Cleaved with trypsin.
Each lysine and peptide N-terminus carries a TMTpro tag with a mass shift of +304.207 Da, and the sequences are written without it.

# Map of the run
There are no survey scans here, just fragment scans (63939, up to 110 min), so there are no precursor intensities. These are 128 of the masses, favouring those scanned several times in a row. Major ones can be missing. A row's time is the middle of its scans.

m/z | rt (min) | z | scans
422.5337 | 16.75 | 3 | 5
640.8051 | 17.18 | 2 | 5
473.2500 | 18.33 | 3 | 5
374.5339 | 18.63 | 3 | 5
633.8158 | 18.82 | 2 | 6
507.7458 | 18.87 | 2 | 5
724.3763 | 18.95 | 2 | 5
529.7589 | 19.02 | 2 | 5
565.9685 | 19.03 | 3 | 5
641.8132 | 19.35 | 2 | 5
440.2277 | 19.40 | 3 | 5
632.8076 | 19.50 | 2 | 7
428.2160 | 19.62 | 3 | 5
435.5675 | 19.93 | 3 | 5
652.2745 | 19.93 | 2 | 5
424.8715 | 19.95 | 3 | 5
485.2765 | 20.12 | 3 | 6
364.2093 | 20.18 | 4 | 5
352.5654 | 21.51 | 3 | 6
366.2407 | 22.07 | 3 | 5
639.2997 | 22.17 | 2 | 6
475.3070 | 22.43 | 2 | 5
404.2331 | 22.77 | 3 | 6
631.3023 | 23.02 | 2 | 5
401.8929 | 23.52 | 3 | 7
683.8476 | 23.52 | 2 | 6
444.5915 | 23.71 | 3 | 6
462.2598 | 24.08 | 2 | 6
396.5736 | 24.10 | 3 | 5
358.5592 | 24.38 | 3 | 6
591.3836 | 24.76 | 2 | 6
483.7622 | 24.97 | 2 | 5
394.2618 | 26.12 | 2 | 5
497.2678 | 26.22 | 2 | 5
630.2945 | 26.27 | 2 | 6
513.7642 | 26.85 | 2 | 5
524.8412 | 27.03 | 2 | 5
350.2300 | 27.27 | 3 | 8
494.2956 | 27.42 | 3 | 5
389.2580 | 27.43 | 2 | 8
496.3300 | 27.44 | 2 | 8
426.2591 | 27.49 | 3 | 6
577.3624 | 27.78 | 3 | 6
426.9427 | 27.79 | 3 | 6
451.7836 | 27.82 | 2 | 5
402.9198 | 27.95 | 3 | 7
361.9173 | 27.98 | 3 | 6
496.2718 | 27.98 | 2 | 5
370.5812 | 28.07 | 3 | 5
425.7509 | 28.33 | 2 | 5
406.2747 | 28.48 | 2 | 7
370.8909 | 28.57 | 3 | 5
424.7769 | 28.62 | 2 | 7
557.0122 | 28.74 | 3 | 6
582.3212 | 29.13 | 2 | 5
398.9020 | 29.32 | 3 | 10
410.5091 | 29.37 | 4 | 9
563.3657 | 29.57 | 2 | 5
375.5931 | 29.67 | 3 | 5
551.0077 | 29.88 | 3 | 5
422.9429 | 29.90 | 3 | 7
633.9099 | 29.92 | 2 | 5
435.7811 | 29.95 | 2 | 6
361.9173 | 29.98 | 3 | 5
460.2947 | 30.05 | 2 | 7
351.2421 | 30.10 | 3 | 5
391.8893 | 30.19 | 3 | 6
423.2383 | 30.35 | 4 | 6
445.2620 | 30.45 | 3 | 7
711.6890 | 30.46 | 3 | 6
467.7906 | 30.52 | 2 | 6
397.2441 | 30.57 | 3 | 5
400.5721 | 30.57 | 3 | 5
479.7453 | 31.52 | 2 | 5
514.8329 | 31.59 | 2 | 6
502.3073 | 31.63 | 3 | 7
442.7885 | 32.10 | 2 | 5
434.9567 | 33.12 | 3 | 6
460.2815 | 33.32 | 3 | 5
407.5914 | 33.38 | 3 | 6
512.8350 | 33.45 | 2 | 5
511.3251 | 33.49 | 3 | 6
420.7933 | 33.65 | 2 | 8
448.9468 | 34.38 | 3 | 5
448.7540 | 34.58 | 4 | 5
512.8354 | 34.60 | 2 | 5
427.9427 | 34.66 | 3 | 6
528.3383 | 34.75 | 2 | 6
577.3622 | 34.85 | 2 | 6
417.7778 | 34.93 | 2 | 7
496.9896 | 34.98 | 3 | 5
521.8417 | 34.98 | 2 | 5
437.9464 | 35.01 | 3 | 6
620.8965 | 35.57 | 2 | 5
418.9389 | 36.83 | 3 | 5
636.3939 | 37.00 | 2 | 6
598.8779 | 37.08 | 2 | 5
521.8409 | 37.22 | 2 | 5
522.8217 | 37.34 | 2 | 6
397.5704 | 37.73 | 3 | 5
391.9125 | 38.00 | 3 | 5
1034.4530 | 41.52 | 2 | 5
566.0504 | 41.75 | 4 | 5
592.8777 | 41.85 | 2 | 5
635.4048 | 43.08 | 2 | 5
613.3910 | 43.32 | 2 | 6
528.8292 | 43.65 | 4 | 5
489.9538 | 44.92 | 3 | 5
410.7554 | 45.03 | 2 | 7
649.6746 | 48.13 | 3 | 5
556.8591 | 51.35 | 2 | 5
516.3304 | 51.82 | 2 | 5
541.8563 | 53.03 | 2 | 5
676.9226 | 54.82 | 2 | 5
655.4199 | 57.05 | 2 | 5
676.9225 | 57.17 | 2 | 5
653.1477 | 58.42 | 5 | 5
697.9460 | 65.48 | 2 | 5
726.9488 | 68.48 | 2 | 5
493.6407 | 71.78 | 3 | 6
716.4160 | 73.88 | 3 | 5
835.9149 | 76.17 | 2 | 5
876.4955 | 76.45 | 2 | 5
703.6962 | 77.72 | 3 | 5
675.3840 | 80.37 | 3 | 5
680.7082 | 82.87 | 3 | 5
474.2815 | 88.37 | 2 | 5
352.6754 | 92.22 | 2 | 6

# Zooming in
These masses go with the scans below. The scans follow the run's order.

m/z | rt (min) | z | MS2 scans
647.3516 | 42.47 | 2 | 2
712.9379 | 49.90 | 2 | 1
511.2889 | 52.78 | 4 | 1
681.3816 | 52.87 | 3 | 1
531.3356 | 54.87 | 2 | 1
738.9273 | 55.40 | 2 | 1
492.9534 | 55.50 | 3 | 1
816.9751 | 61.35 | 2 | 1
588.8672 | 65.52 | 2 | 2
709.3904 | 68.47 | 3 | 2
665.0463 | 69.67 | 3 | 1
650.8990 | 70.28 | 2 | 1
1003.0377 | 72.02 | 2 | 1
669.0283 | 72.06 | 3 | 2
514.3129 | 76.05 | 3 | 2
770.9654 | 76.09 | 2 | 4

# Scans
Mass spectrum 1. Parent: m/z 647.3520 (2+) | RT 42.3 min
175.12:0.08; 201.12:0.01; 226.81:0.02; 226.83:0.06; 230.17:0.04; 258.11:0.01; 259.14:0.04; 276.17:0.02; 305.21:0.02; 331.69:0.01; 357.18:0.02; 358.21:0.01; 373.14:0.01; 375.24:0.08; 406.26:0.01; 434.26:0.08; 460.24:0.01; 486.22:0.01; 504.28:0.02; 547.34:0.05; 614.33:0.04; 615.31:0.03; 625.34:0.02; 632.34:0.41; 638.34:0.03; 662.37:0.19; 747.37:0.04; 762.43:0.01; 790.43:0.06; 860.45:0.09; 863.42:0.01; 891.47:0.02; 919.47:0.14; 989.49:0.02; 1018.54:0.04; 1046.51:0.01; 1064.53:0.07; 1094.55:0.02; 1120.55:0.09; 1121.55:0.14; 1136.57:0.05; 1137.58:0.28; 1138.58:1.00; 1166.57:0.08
Top hit: ELDQEVTR
Estimated confidence: near certain
Not ruled out: -
What each peak is: 632.34 (y5) | 662.37 (b3) | 919.47 (b5) | 860.45 (y7) | 375.24 (y3) | 175.12 (y1) | 434.26 (b1) | 790.43 (b4) | 547.34 (b2) | 259.14 (y2-NH3) | 1018.54 (b6) | 614.33 (y5-H2O) | 747.37 (y6) | 615.31 (y5-NH3) | 638.34 (precursor-H2O 2+) | 276.17 (y2) | 891.47 (a5) | 504.28 (y4) | 305.21 (tag ion) | 357.18 (int(LDQ)) | 258.11 (int(QE)) | 486.22 (int(LDQE)) | 373.14 (int(DQE)) | 201.12 (int(VT)) | 406.26 (a1) | 762.43 (a4) | 358.21 (y3-NH3)

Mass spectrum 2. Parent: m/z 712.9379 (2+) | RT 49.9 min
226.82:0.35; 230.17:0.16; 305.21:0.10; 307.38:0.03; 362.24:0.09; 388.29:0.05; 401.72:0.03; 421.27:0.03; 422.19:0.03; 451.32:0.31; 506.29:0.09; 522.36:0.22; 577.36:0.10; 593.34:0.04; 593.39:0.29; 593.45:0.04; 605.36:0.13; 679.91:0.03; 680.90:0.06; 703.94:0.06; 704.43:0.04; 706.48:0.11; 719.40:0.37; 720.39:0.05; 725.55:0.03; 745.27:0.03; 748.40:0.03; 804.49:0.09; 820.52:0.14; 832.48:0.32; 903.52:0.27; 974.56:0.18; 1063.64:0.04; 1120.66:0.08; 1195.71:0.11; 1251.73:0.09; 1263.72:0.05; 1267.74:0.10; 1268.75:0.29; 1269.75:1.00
Top hit: GSGVNIAAK
Estimated confidence: near certain
Not ruled out: -
What each peak is: 719.40 (b5) | 832.48 (b6) | 451.32 (y1) | 593.39 (y3) | 903.52 (b7) | 522.36 (y2) | 974.56 (b8) | 820.52 (y5) | 605.36 (b4) | 706.48 (y4) | 305.21 (tag ion) | 577.36 (a4) | 804.49 (a6) | 506.29 (b3) | 362.24 (b1) | 703.94 (precursor-H2O 2+) | 704.43 (precursor-NH3 2+) | 1063.64 (y8) | 421.27 (a2)

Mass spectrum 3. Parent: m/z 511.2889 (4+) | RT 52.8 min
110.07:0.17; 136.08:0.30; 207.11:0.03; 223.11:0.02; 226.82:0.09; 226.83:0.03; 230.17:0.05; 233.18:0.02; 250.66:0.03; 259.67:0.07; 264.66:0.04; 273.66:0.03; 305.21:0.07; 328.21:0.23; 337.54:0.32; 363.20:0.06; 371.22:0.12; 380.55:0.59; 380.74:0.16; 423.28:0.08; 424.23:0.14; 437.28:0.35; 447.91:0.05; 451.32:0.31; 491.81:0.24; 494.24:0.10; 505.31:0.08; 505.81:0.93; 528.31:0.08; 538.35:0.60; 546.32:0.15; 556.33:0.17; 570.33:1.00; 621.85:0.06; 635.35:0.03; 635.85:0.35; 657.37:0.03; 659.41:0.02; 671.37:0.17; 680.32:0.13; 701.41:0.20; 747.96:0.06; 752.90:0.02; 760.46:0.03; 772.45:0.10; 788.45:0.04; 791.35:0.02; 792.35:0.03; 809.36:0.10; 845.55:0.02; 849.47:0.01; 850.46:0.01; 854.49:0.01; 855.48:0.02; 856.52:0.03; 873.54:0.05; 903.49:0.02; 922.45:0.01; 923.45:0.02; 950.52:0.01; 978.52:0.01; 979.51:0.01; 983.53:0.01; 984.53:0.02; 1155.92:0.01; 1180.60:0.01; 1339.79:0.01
Top hit: IRGELHEMAYSK
Estimated confidence: near certain
Not ruled out: -
What each peak is: 570.33 (b7 2+) | 505.81 (b6 2+) | 538.35 (y2) | 380.55 (b7 3+) | 635.85 (b8 2+) | 437.28 (b5 2+) | 337.54 (b6 3+) | 451.32 (y1) | 136.08 (imm Y) | 701.41 (y3) | 671.37 (b9 2+) | 110.07 (imm H) | 380.74 (b4 2+) | 424.23 (b8 3+) | 772.45 (y4) | 305.21 (tag ion) | 447.91 (b9 3+) | 873.54 (b5) | 760.46 (b4) | 856.52 (b5-NH3) | 752.90 (b10 2+) | 903.49 (y5) | 845.55 (a5)

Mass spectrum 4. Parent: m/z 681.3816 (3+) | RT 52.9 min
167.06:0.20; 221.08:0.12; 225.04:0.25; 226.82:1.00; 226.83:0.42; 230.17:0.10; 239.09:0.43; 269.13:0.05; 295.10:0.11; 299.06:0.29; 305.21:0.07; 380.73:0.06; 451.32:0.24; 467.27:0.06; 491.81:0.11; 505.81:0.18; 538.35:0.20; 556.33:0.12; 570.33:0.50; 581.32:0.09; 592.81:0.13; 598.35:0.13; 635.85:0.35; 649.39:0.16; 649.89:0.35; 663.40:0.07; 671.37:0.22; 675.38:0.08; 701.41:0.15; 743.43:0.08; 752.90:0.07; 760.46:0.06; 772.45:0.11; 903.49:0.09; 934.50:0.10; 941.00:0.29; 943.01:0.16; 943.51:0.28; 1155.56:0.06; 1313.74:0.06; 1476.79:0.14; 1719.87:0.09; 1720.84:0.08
Same neutral mass as scan 3, at another charge and at about the same time. The peaks in common include that scan's b8 2+, b9 2+, b10 2+, y1, y2, y3, y4 and y5.
Top hit: IRGELHEMAYSK
Estimated confidence: near certain
Not ruled out: -
What each peak is: 570.33 (b7 2+) | 635.85 (b8 2+) | 451.32 (y1) | 671.37 (b9 2+) | 538.35 (y2) | 505.81 (b6 2+) | 701.41 (y3) | 772.45 (y4) | 903.49 (y5) | 675.38 (precursor-H2O 3+) | 743.43 (b4-NH3) | 305.21 (tag ion) | 752.90 (b10 2+) | 380.73 (b4 2+) | 760.46 (b4)

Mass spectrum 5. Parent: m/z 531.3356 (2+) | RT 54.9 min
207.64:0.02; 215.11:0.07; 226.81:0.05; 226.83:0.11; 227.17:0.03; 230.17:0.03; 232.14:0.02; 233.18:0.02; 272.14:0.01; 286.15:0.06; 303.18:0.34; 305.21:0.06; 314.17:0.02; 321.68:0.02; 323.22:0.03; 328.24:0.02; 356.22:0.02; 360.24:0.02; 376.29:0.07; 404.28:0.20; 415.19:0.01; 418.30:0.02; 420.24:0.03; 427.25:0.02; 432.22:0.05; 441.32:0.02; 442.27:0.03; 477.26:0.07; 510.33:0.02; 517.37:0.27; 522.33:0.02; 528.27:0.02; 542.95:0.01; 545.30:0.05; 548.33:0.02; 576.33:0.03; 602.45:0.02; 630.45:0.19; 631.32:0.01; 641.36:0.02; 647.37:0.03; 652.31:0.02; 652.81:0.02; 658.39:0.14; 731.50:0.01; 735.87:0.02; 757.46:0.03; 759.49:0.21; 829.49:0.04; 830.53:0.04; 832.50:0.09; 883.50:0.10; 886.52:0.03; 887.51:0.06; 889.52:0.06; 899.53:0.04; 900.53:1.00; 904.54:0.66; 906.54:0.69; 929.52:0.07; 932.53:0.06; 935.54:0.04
Top hit: VLIEAGR
Estimated confidence: near certain
Not ruled out: -
What each peak is: 303.18 (y3) | 517.37 (b2) | 759.49 (b4) | 404.28 (b1) | 630.45 (b3) | 658.39 (y6) | 376.29 (a1) | 215.11 (y2-NH3) | 286.15 (y3-NH3) | 305.21 (tag ion) | 545.30 (y5) | 432.22 (y4) | 830.53 (b5) | 232.14 (y2) | 641.36 (y6-NH3) | 522.33 (precursor-H2O 2+) | 356.22 (int(LIE)) | 314.17 (int(IEA)) | 602.45 (a3) | 528.27 (y5-NH3) | 427.25 (int(LIEA)) | 415.19 (y4-NH3) | 731.50 (a4)

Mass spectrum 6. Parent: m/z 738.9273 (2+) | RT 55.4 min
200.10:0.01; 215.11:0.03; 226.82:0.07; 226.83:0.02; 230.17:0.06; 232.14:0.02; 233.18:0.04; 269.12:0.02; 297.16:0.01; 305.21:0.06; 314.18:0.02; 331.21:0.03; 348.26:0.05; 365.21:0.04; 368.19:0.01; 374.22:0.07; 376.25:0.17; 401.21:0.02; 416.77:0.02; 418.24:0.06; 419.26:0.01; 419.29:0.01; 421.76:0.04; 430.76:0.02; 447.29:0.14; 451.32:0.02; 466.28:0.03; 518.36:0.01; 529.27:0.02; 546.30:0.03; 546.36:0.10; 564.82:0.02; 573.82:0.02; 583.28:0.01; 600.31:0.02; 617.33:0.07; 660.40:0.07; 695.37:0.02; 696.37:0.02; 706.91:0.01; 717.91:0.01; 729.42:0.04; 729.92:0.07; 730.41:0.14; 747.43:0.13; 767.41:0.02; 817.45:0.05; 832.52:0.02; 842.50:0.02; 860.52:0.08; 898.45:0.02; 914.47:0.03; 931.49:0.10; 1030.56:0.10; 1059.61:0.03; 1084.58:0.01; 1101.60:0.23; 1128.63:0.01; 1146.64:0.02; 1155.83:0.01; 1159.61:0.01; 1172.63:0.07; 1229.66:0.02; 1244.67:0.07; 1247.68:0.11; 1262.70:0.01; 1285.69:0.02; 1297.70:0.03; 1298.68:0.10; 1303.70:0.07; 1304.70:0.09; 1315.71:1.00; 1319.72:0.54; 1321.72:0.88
Top hit: AAVNSIAQSVGR
Estimated confidence: near certain
Not ruled out: -
What each peak is: 1101.60 (y11) | 376.25 (b1) | 730.41 (y7) | 447.29 (b2) | 747.43 (b5) | 546.36 (b3) | 1030.56 (y10) | 931.49 (y9) | 860.52 (b6) | 660.40 (b4) | 729.92 (precursor-H2O 2+) | 617.33 (y6) | 305.21 (tag ion) | 418.24 (y4) | 817.45 (y8) | 348.26 (a1) | 729.42 (b5-H2O) | 546.30 (y5) | 1059.61 (b8) | 331.21 (y3) | 914.47 (y9-NH3) | 215.11 (y2-NH3) | 842.50 (b6-H2O) | 314.18 (y3-NH3) | 1146.64 (b9) | 600.31 (y6-NH3) | 232.14 (y2) | 832.52 (a6) | 401.21 (y4-NH3) | 529.27 (y5-NH3) | 419.29 (a2) | 518.36 (a3) | 1128.63 (b9-H2O)

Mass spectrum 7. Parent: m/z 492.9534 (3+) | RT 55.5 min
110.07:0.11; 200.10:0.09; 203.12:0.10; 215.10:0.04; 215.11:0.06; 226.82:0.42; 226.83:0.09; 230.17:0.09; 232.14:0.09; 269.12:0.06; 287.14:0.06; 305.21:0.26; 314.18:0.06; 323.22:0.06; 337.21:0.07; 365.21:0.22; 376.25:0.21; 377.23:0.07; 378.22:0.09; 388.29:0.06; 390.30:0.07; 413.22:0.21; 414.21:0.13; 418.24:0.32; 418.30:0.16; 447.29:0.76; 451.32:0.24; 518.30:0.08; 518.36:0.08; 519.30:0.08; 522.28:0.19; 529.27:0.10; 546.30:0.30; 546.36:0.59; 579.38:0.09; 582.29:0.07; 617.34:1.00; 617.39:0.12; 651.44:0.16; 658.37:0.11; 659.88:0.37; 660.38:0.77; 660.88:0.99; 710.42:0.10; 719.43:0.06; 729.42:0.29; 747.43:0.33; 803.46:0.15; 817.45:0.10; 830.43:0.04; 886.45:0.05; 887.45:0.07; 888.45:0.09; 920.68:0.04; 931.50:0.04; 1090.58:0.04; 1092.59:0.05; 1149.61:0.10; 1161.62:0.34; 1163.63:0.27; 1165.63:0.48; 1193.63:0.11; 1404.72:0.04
The same neutral mass as scan 6, at another charge and at about the same time. Recurring here: that scan's b3, b5, y2, y4, y5, y6, y8 and y9.
Top hit: AAVNSIAQSVGR
Estimated confidence: near certain
Not ruled out: -
What each peak is: 617.34 (y6) | 447.29 (b2) | 546.36 (b3) | 747.43 (b5) | 418.24 (y4) | 546.30 (y5) | 729.42 (b5-H2O) | 305.21 (tag ion) | 376.25 (b1) | 817.45 (y8) | 529.27 (y5-NH3) | 232.14 (y2) | 518.36 (a3) | 287.14 (int(AQS)) | 314.18 (y3-NH3) | 215.11 (y2-NH3) | 269.12 (int(AQS-H2O)) | 931.50 (y9)

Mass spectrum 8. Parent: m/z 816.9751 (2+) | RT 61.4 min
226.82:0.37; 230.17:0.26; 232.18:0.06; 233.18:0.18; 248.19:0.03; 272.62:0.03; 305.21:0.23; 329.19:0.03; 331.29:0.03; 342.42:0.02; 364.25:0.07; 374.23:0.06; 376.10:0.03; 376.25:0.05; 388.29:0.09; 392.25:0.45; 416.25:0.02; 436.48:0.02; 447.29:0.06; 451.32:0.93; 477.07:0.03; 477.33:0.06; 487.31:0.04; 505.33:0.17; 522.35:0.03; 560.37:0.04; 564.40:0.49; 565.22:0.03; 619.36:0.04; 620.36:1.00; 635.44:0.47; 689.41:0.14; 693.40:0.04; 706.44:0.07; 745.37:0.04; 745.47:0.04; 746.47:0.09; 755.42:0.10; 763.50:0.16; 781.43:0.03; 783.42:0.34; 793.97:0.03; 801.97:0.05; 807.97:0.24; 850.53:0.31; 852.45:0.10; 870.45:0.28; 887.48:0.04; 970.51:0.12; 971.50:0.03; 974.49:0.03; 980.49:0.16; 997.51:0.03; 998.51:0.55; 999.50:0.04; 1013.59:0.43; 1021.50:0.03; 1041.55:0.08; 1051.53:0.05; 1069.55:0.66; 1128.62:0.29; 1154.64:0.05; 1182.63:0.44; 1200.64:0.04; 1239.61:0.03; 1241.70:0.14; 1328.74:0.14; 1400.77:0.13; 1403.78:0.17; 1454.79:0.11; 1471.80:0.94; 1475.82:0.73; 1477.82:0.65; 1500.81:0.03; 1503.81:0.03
Top hit: SIDYSQALK
Estimated confidence: near certain
Not ruled out: -
What each peak is: 620.36 (b3) | 451.32 (y1) | 1069.55 (b7) | 998.51 (b6) | 564.40 (y2) | 635.44 (y3) | 392.25 (b1) | 1182.63 (b8) | 1013.59 (y6) | 783.42 (b4) | 850.53 (y5) | 1128.62 (y7) | 870.45 (b5) | 807.97 (precursor-H2O 2+) | 305.21 (tag ion) | 505.33 (b2) | 763.50 (y4) | 980.49 (b6-H2O) | 1241.70 (y8) | 970.51 (a6) | 852.45 (b5-H2O) | 755.42 (a4) | 746.47 (y4-NH3) | 1041.55 (a7) | 364.25 (a1) | 477.33 (a2) | 1154.64 (a8) | 1051.53 (b7-H2O) | 487.31 (b2-H2O)

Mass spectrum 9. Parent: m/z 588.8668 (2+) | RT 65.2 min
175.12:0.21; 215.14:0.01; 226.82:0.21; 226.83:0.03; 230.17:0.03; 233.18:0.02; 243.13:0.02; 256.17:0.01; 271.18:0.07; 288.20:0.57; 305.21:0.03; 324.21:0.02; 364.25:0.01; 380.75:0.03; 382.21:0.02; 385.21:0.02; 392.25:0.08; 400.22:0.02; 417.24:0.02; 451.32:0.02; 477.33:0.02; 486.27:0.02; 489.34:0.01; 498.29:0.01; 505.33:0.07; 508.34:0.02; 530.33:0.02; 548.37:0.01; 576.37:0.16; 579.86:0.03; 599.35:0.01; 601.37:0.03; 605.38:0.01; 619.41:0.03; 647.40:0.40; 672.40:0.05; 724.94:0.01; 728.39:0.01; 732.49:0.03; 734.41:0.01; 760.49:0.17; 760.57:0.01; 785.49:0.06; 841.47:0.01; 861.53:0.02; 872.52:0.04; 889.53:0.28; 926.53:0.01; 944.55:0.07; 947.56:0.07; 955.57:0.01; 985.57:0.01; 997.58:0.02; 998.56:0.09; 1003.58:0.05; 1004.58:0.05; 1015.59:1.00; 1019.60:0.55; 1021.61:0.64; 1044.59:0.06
Top hit: SLAAIEIR
Estimated confidence: near certain
Not ruled out: -
What each peak is: 288.20 (y2) | 647.40 (b4) | 889.53 (b6) | 175.12 (y1) | 760.49 (b5) | 576.37 (b3) | 392.25 (b1) | 271.18 (y2-NH3) | 505.33 (b2) | 785.49 (y7) | 672.40 (y6) | 601.37 (y5) | 579.86 (precursor-H2O 2+) | 305.21 (tag ion) | 619.41 (a4) | 732.49 (a5) | 243.13 (int(IE)) | 530.33 (y4) | 385.21 (int(AAIE)) | 417.24 (y3) | 477.33 (a2) | 400.22 (y3-NH3) | 861.53 (a6) | 215.14 (int(IE-CO)) | 548.37 (a3) | 256.17 (int(LAA)) | 364.25 (a1)

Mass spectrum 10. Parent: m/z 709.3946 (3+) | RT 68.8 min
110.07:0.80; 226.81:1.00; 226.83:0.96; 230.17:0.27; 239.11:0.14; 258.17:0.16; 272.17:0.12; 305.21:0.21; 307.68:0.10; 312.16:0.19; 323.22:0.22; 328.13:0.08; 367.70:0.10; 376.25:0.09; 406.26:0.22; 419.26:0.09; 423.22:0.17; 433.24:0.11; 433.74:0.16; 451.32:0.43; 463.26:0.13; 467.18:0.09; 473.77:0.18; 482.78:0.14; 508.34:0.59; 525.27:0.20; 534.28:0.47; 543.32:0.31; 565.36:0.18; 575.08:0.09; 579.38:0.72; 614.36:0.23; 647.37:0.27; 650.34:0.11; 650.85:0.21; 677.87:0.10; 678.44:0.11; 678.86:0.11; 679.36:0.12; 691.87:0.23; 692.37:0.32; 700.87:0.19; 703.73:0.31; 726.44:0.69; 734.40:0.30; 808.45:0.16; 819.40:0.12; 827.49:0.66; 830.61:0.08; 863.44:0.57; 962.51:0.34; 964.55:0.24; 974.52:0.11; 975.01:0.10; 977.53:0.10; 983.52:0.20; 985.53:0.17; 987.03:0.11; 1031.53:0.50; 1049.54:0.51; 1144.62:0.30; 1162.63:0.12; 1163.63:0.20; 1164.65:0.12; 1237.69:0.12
Top hit: NDLSEVSLHTFAGK
Estimated confidence: near certain
Not ruled out: -
What each peak is: 110.07 (imm H) | 579.38 (y3) | 726.44 (y4) | 827.49 (y5) | 508.34 (y2) | 863.44 (b5) | 1049.54 (b7) | 1031.53 (b7-H2O) | 534.28 (b2) | 451.32 (y1) | 962.51 (b6) | 692.37 (b10-H2O 2+ M+1) | 703.73 (precursor-NH3 3+) | 734.40 (b4) | 1144.62 (b8-H2O) | 647.37 (b3) | 964.55 (y6) | 691.87 (b10-H2O 2+) | 305.21 (tag ion) | 700.87 (b10 2+) | 473.77 (y6-H2O 2+) | 239.11 (int(HT)) | 482.78 (y6 2+) | 1162.63 (b8) | 650.34 (b9 2+) | 419.26 (b1)

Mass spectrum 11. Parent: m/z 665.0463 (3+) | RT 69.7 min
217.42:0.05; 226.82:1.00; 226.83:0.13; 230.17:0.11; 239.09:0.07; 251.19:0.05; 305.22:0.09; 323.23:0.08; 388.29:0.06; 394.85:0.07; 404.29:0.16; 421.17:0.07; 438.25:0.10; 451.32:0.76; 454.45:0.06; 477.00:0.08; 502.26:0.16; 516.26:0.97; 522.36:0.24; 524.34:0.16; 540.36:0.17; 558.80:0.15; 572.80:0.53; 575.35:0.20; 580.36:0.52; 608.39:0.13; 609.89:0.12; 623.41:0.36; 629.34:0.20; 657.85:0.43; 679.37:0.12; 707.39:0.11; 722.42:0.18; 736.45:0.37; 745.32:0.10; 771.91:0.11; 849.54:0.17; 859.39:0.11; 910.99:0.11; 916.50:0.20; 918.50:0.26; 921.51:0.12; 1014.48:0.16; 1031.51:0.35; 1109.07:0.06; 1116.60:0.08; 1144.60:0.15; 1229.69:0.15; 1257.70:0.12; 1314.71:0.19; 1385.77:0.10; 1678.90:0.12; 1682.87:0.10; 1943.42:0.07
Top hit: RDYYEILGVEK
Estimated confidence: near certain
Not ruled out: -
What each peak is: 516.26 (b5 2+) | 451.32 (y1) | 572.80 (b6 2+) | 580.36 (y2) | 657.85 (b8 2+) | 736.45 (y4) | 1031.51 (b5) | 629.34 (b7 2+) | 1314.71 (b8) | 849.54 (y5) | 1014.48 (b5-NH3) | 1144.60 (b6) | 771.91 (b10 2+) | 707.39 (b9 2+) | 305.22 (tag ion) | 1116.60 (a6)

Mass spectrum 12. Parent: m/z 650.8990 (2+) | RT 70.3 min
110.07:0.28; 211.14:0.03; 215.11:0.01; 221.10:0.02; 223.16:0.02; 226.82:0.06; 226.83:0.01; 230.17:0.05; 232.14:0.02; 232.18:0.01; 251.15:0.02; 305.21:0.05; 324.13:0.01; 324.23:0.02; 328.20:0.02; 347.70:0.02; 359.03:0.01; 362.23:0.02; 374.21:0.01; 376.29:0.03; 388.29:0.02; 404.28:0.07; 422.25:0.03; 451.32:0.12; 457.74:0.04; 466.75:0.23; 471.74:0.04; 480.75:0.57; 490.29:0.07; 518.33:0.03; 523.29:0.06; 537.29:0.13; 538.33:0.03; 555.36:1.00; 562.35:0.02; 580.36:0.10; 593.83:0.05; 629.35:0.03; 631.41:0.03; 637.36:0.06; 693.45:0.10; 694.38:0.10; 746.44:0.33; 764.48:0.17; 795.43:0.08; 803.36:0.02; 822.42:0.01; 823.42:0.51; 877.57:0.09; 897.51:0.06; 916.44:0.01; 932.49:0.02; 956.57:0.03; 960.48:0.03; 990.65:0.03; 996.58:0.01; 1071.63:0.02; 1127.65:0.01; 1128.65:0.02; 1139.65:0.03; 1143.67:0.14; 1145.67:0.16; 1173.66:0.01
Top hit: VGGIDPLIGR
Estimated confidence: near certain
Not ruled out: -
What each peak is: 555.36 (y5) | 746.44 (b5) | 404.28 (b1) | 897.51 (y9) | 305.21 (tag ion) | 376.29 (a1) | 956.57 (b7) | 538.33 (y5-NH3) | 631.41 (b4) | 518.33 (b3) | 328.20 (y3-NH3) | 232.14 (y2) | 324.23 (int(PLI)) | 215.11 (y2-NH3)
Likely also present: GQFGEHLIALEK (3+), giving 451.32 (y1) | 490.29 (b2) | 580.36 (y2) | 637.36 (b3) | 693.45 (y3) | 694.38 (b4) | 764.48 (y4) | 823.42 (b5) | 877.57 (y5) | 960.48 (b6) | 990.65 (y6)

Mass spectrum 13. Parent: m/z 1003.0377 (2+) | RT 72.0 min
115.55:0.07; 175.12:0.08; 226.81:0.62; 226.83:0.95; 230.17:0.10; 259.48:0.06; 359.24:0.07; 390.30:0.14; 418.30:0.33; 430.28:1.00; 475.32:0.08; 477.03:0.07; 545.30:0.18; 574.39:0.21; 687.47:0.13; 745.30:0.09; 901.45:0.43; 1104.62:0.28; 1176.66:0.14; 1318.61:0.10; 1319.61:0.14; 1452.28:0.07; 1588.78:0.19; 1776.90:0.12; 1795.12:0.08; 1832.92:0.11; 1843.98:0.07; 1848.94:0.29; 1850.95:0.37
Top hit: IGVLTSGGDAPGMN(+0.98)AAIR
Estimated confidence: near certain
Not ruled out: -
What each peak is: 430.28 (y4) | 901.45 (y9) | 418.30 (b1) | 1104.62 (b9) | 574.39 (b3) | 545.30 (y5) | 390.30 (a1) | 1319.61 (y14 M+1) | 687.47 (b4) | 1318.61 (y14) | 475.32 (b2) | 175.12 (y1) | 359.24 (y3)

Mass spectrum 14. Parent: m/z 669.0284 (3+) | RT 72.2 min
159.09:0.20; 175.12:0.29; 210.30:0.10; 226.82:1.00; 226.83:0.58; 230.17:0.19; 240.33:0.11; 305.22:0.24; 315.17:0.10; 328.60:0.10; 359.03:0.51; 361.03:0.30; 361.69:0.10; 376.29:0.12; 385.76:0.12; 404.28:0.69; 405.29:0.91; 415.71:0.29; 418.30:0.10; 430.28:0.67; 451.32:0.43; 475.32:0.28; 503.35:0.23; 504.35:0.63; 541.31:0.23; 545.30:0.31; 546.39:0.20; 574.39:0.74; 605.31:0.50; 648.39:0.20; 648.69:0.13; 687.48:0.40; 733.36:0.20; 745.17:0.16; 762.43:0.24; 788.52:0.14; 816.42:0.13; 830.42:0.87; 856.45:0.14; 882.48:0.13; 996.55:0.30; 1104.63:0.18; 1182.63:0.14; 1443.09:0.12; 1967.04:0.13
Same neutral mass as scan 13, at another charge and at about the same time. Shared peaks include scan 13's b1, b2, b3, b4, b9, y1, y4 and y5.
Top hit: IGVLTSGGDAPGMN(+0.98)AAIR
Estimated confidence: near certain
Not ruled out: -
What each peak is: 830.42 (y8) | 574.39 (b3) | 430.28 (y4) | 687.48 (b4) | 545.30 (y5) | 175.12 (y1) | 415.71 (y8 2+) | 475.32 (b2) | 305.22 (tag ion) | 733.36 (y7) | 546.39 (a3) | 1104.63 (b9) | 788.52 (b5) | 418.30 (b1)

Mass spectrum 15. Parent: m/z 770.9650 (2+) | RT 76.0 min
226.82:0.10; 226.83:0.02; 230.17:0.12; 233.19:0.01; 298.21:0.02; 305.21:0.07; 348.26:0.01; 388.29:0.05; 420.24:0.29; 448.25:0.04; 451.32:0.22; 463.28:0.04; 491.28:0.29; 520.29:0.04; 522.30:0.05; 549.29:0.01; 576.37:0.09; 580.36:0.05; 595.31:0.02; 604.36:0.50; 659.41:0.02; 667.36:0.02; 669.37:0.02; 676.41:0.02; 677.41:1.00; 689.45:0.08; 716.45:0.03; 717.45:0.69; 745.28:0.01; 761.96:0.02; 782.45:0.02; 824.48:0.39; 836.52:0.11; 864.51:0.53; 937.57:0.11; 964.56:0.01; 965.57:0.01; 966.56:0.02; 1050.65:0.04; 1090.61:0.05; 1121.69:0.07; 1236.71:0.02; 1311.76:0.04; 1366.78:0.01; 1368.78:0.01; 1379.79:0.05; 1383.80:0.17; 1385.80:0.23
Top hit: DALLFPEK
Estimated confidence: near certain
Not ruled out: -
What each peak is: 677.41 (y3) | 717.45 (b4) | 864.51 (b5) | 604.36 (b3) | 824.48 (y4) | 491.28 (b2) | 420.24 (b1) | 451.32 (y1) | 836.52 (a5) | 937.57 (y5) | 576.37 (a3) | 689.45 (a4) | 1121.69 (y7) | 305.21 (tag ion) | 1090.61 (b7) | 580.36 (y2) | 1050.65 (y6) | 463.28 (a2) | 761.96 (precursor-H2O 2+) | 659.41 (y3-H2O) | 298.21 (int(ALL))

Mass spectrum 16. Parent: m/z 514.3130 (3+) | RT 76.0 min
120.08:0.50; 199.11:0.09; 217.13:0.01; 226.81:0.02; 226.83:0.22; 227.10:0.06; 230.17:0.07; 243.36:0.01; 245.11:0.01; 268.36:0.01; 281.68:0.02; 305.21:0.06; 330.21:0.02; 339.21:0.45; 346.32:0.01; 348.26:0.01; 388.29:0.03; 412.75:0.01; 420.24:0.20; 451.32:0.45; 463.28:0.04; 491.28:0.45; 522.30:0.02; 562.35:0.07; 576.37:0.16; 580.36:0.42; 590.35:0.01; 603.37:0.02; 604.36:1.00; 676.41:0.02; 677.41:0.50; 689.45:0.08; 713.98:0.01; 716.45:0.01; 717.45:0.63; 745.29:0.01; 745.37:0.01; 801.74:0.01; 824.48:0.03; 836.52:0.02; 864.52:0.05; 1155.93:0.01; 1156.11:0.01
Same neutral mass as scan 15, at another charge and at about the same time. Recurring here: that scan's b2, b3, b4, b5, y1, y2, y3 and y4.
Top hit: DALLFPEK
Estimated confidence: near certain
Not ruled out: -
What each peak is: 604.36 (b3) | 717.45 (b4) | 677.41 (y3) | 120.08 (imm F) | 451.32 (y1) | 491.28 (b2) | 339.21 (y3 2+) | 580.36 (y2) | 420.24 (b1) | 576.37 (a3) | 199.11 (int(PE-CO)) | 689.45 (a4) | 562.35 (y2-H2O) | 227.10 (int(PE)) | 305.21 (tag ion) | 864.52 (b5) | 463.28 (a2) | 824.48 (y4) | 281.68 (y2-H2O 2+) | 330.21 (y3-H2O 2+) | 836.52 (a5) | 412.75 (y4 2+)

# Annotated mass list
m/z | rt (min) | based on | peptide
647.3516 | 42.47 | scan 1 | ELDQEVTR
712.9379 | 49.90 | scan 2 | GSGVNIAAK
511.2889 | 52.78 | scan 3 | IRGELHEMAYSK
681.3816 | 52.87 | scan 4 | IRGELHEMAYSK
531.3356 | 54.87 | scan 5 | VLIEAGR
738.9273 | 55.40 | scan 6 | AAVNSIAQSVGR
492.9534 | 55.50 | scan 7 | AAVNSIAQSVGR
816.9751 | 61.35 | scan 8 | SIDYSQALK
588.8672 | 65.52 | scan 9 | SLAAIEIR
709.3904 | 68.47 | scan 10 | NDLSEVSLHTFAGK
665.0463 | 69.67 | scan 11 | RDYYEILGVEK
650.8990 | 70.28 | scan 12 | VGGIDPLIGR
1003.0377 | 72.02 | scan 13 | IGVLTSGGDAPGMN(+0.98)AAIR
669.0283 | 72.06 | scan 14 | IGVLTSGGDAPGMN(+0.98)AAIR
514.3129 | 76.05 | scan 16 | DALLFPEK
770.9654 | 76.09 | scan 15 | DALLFPEK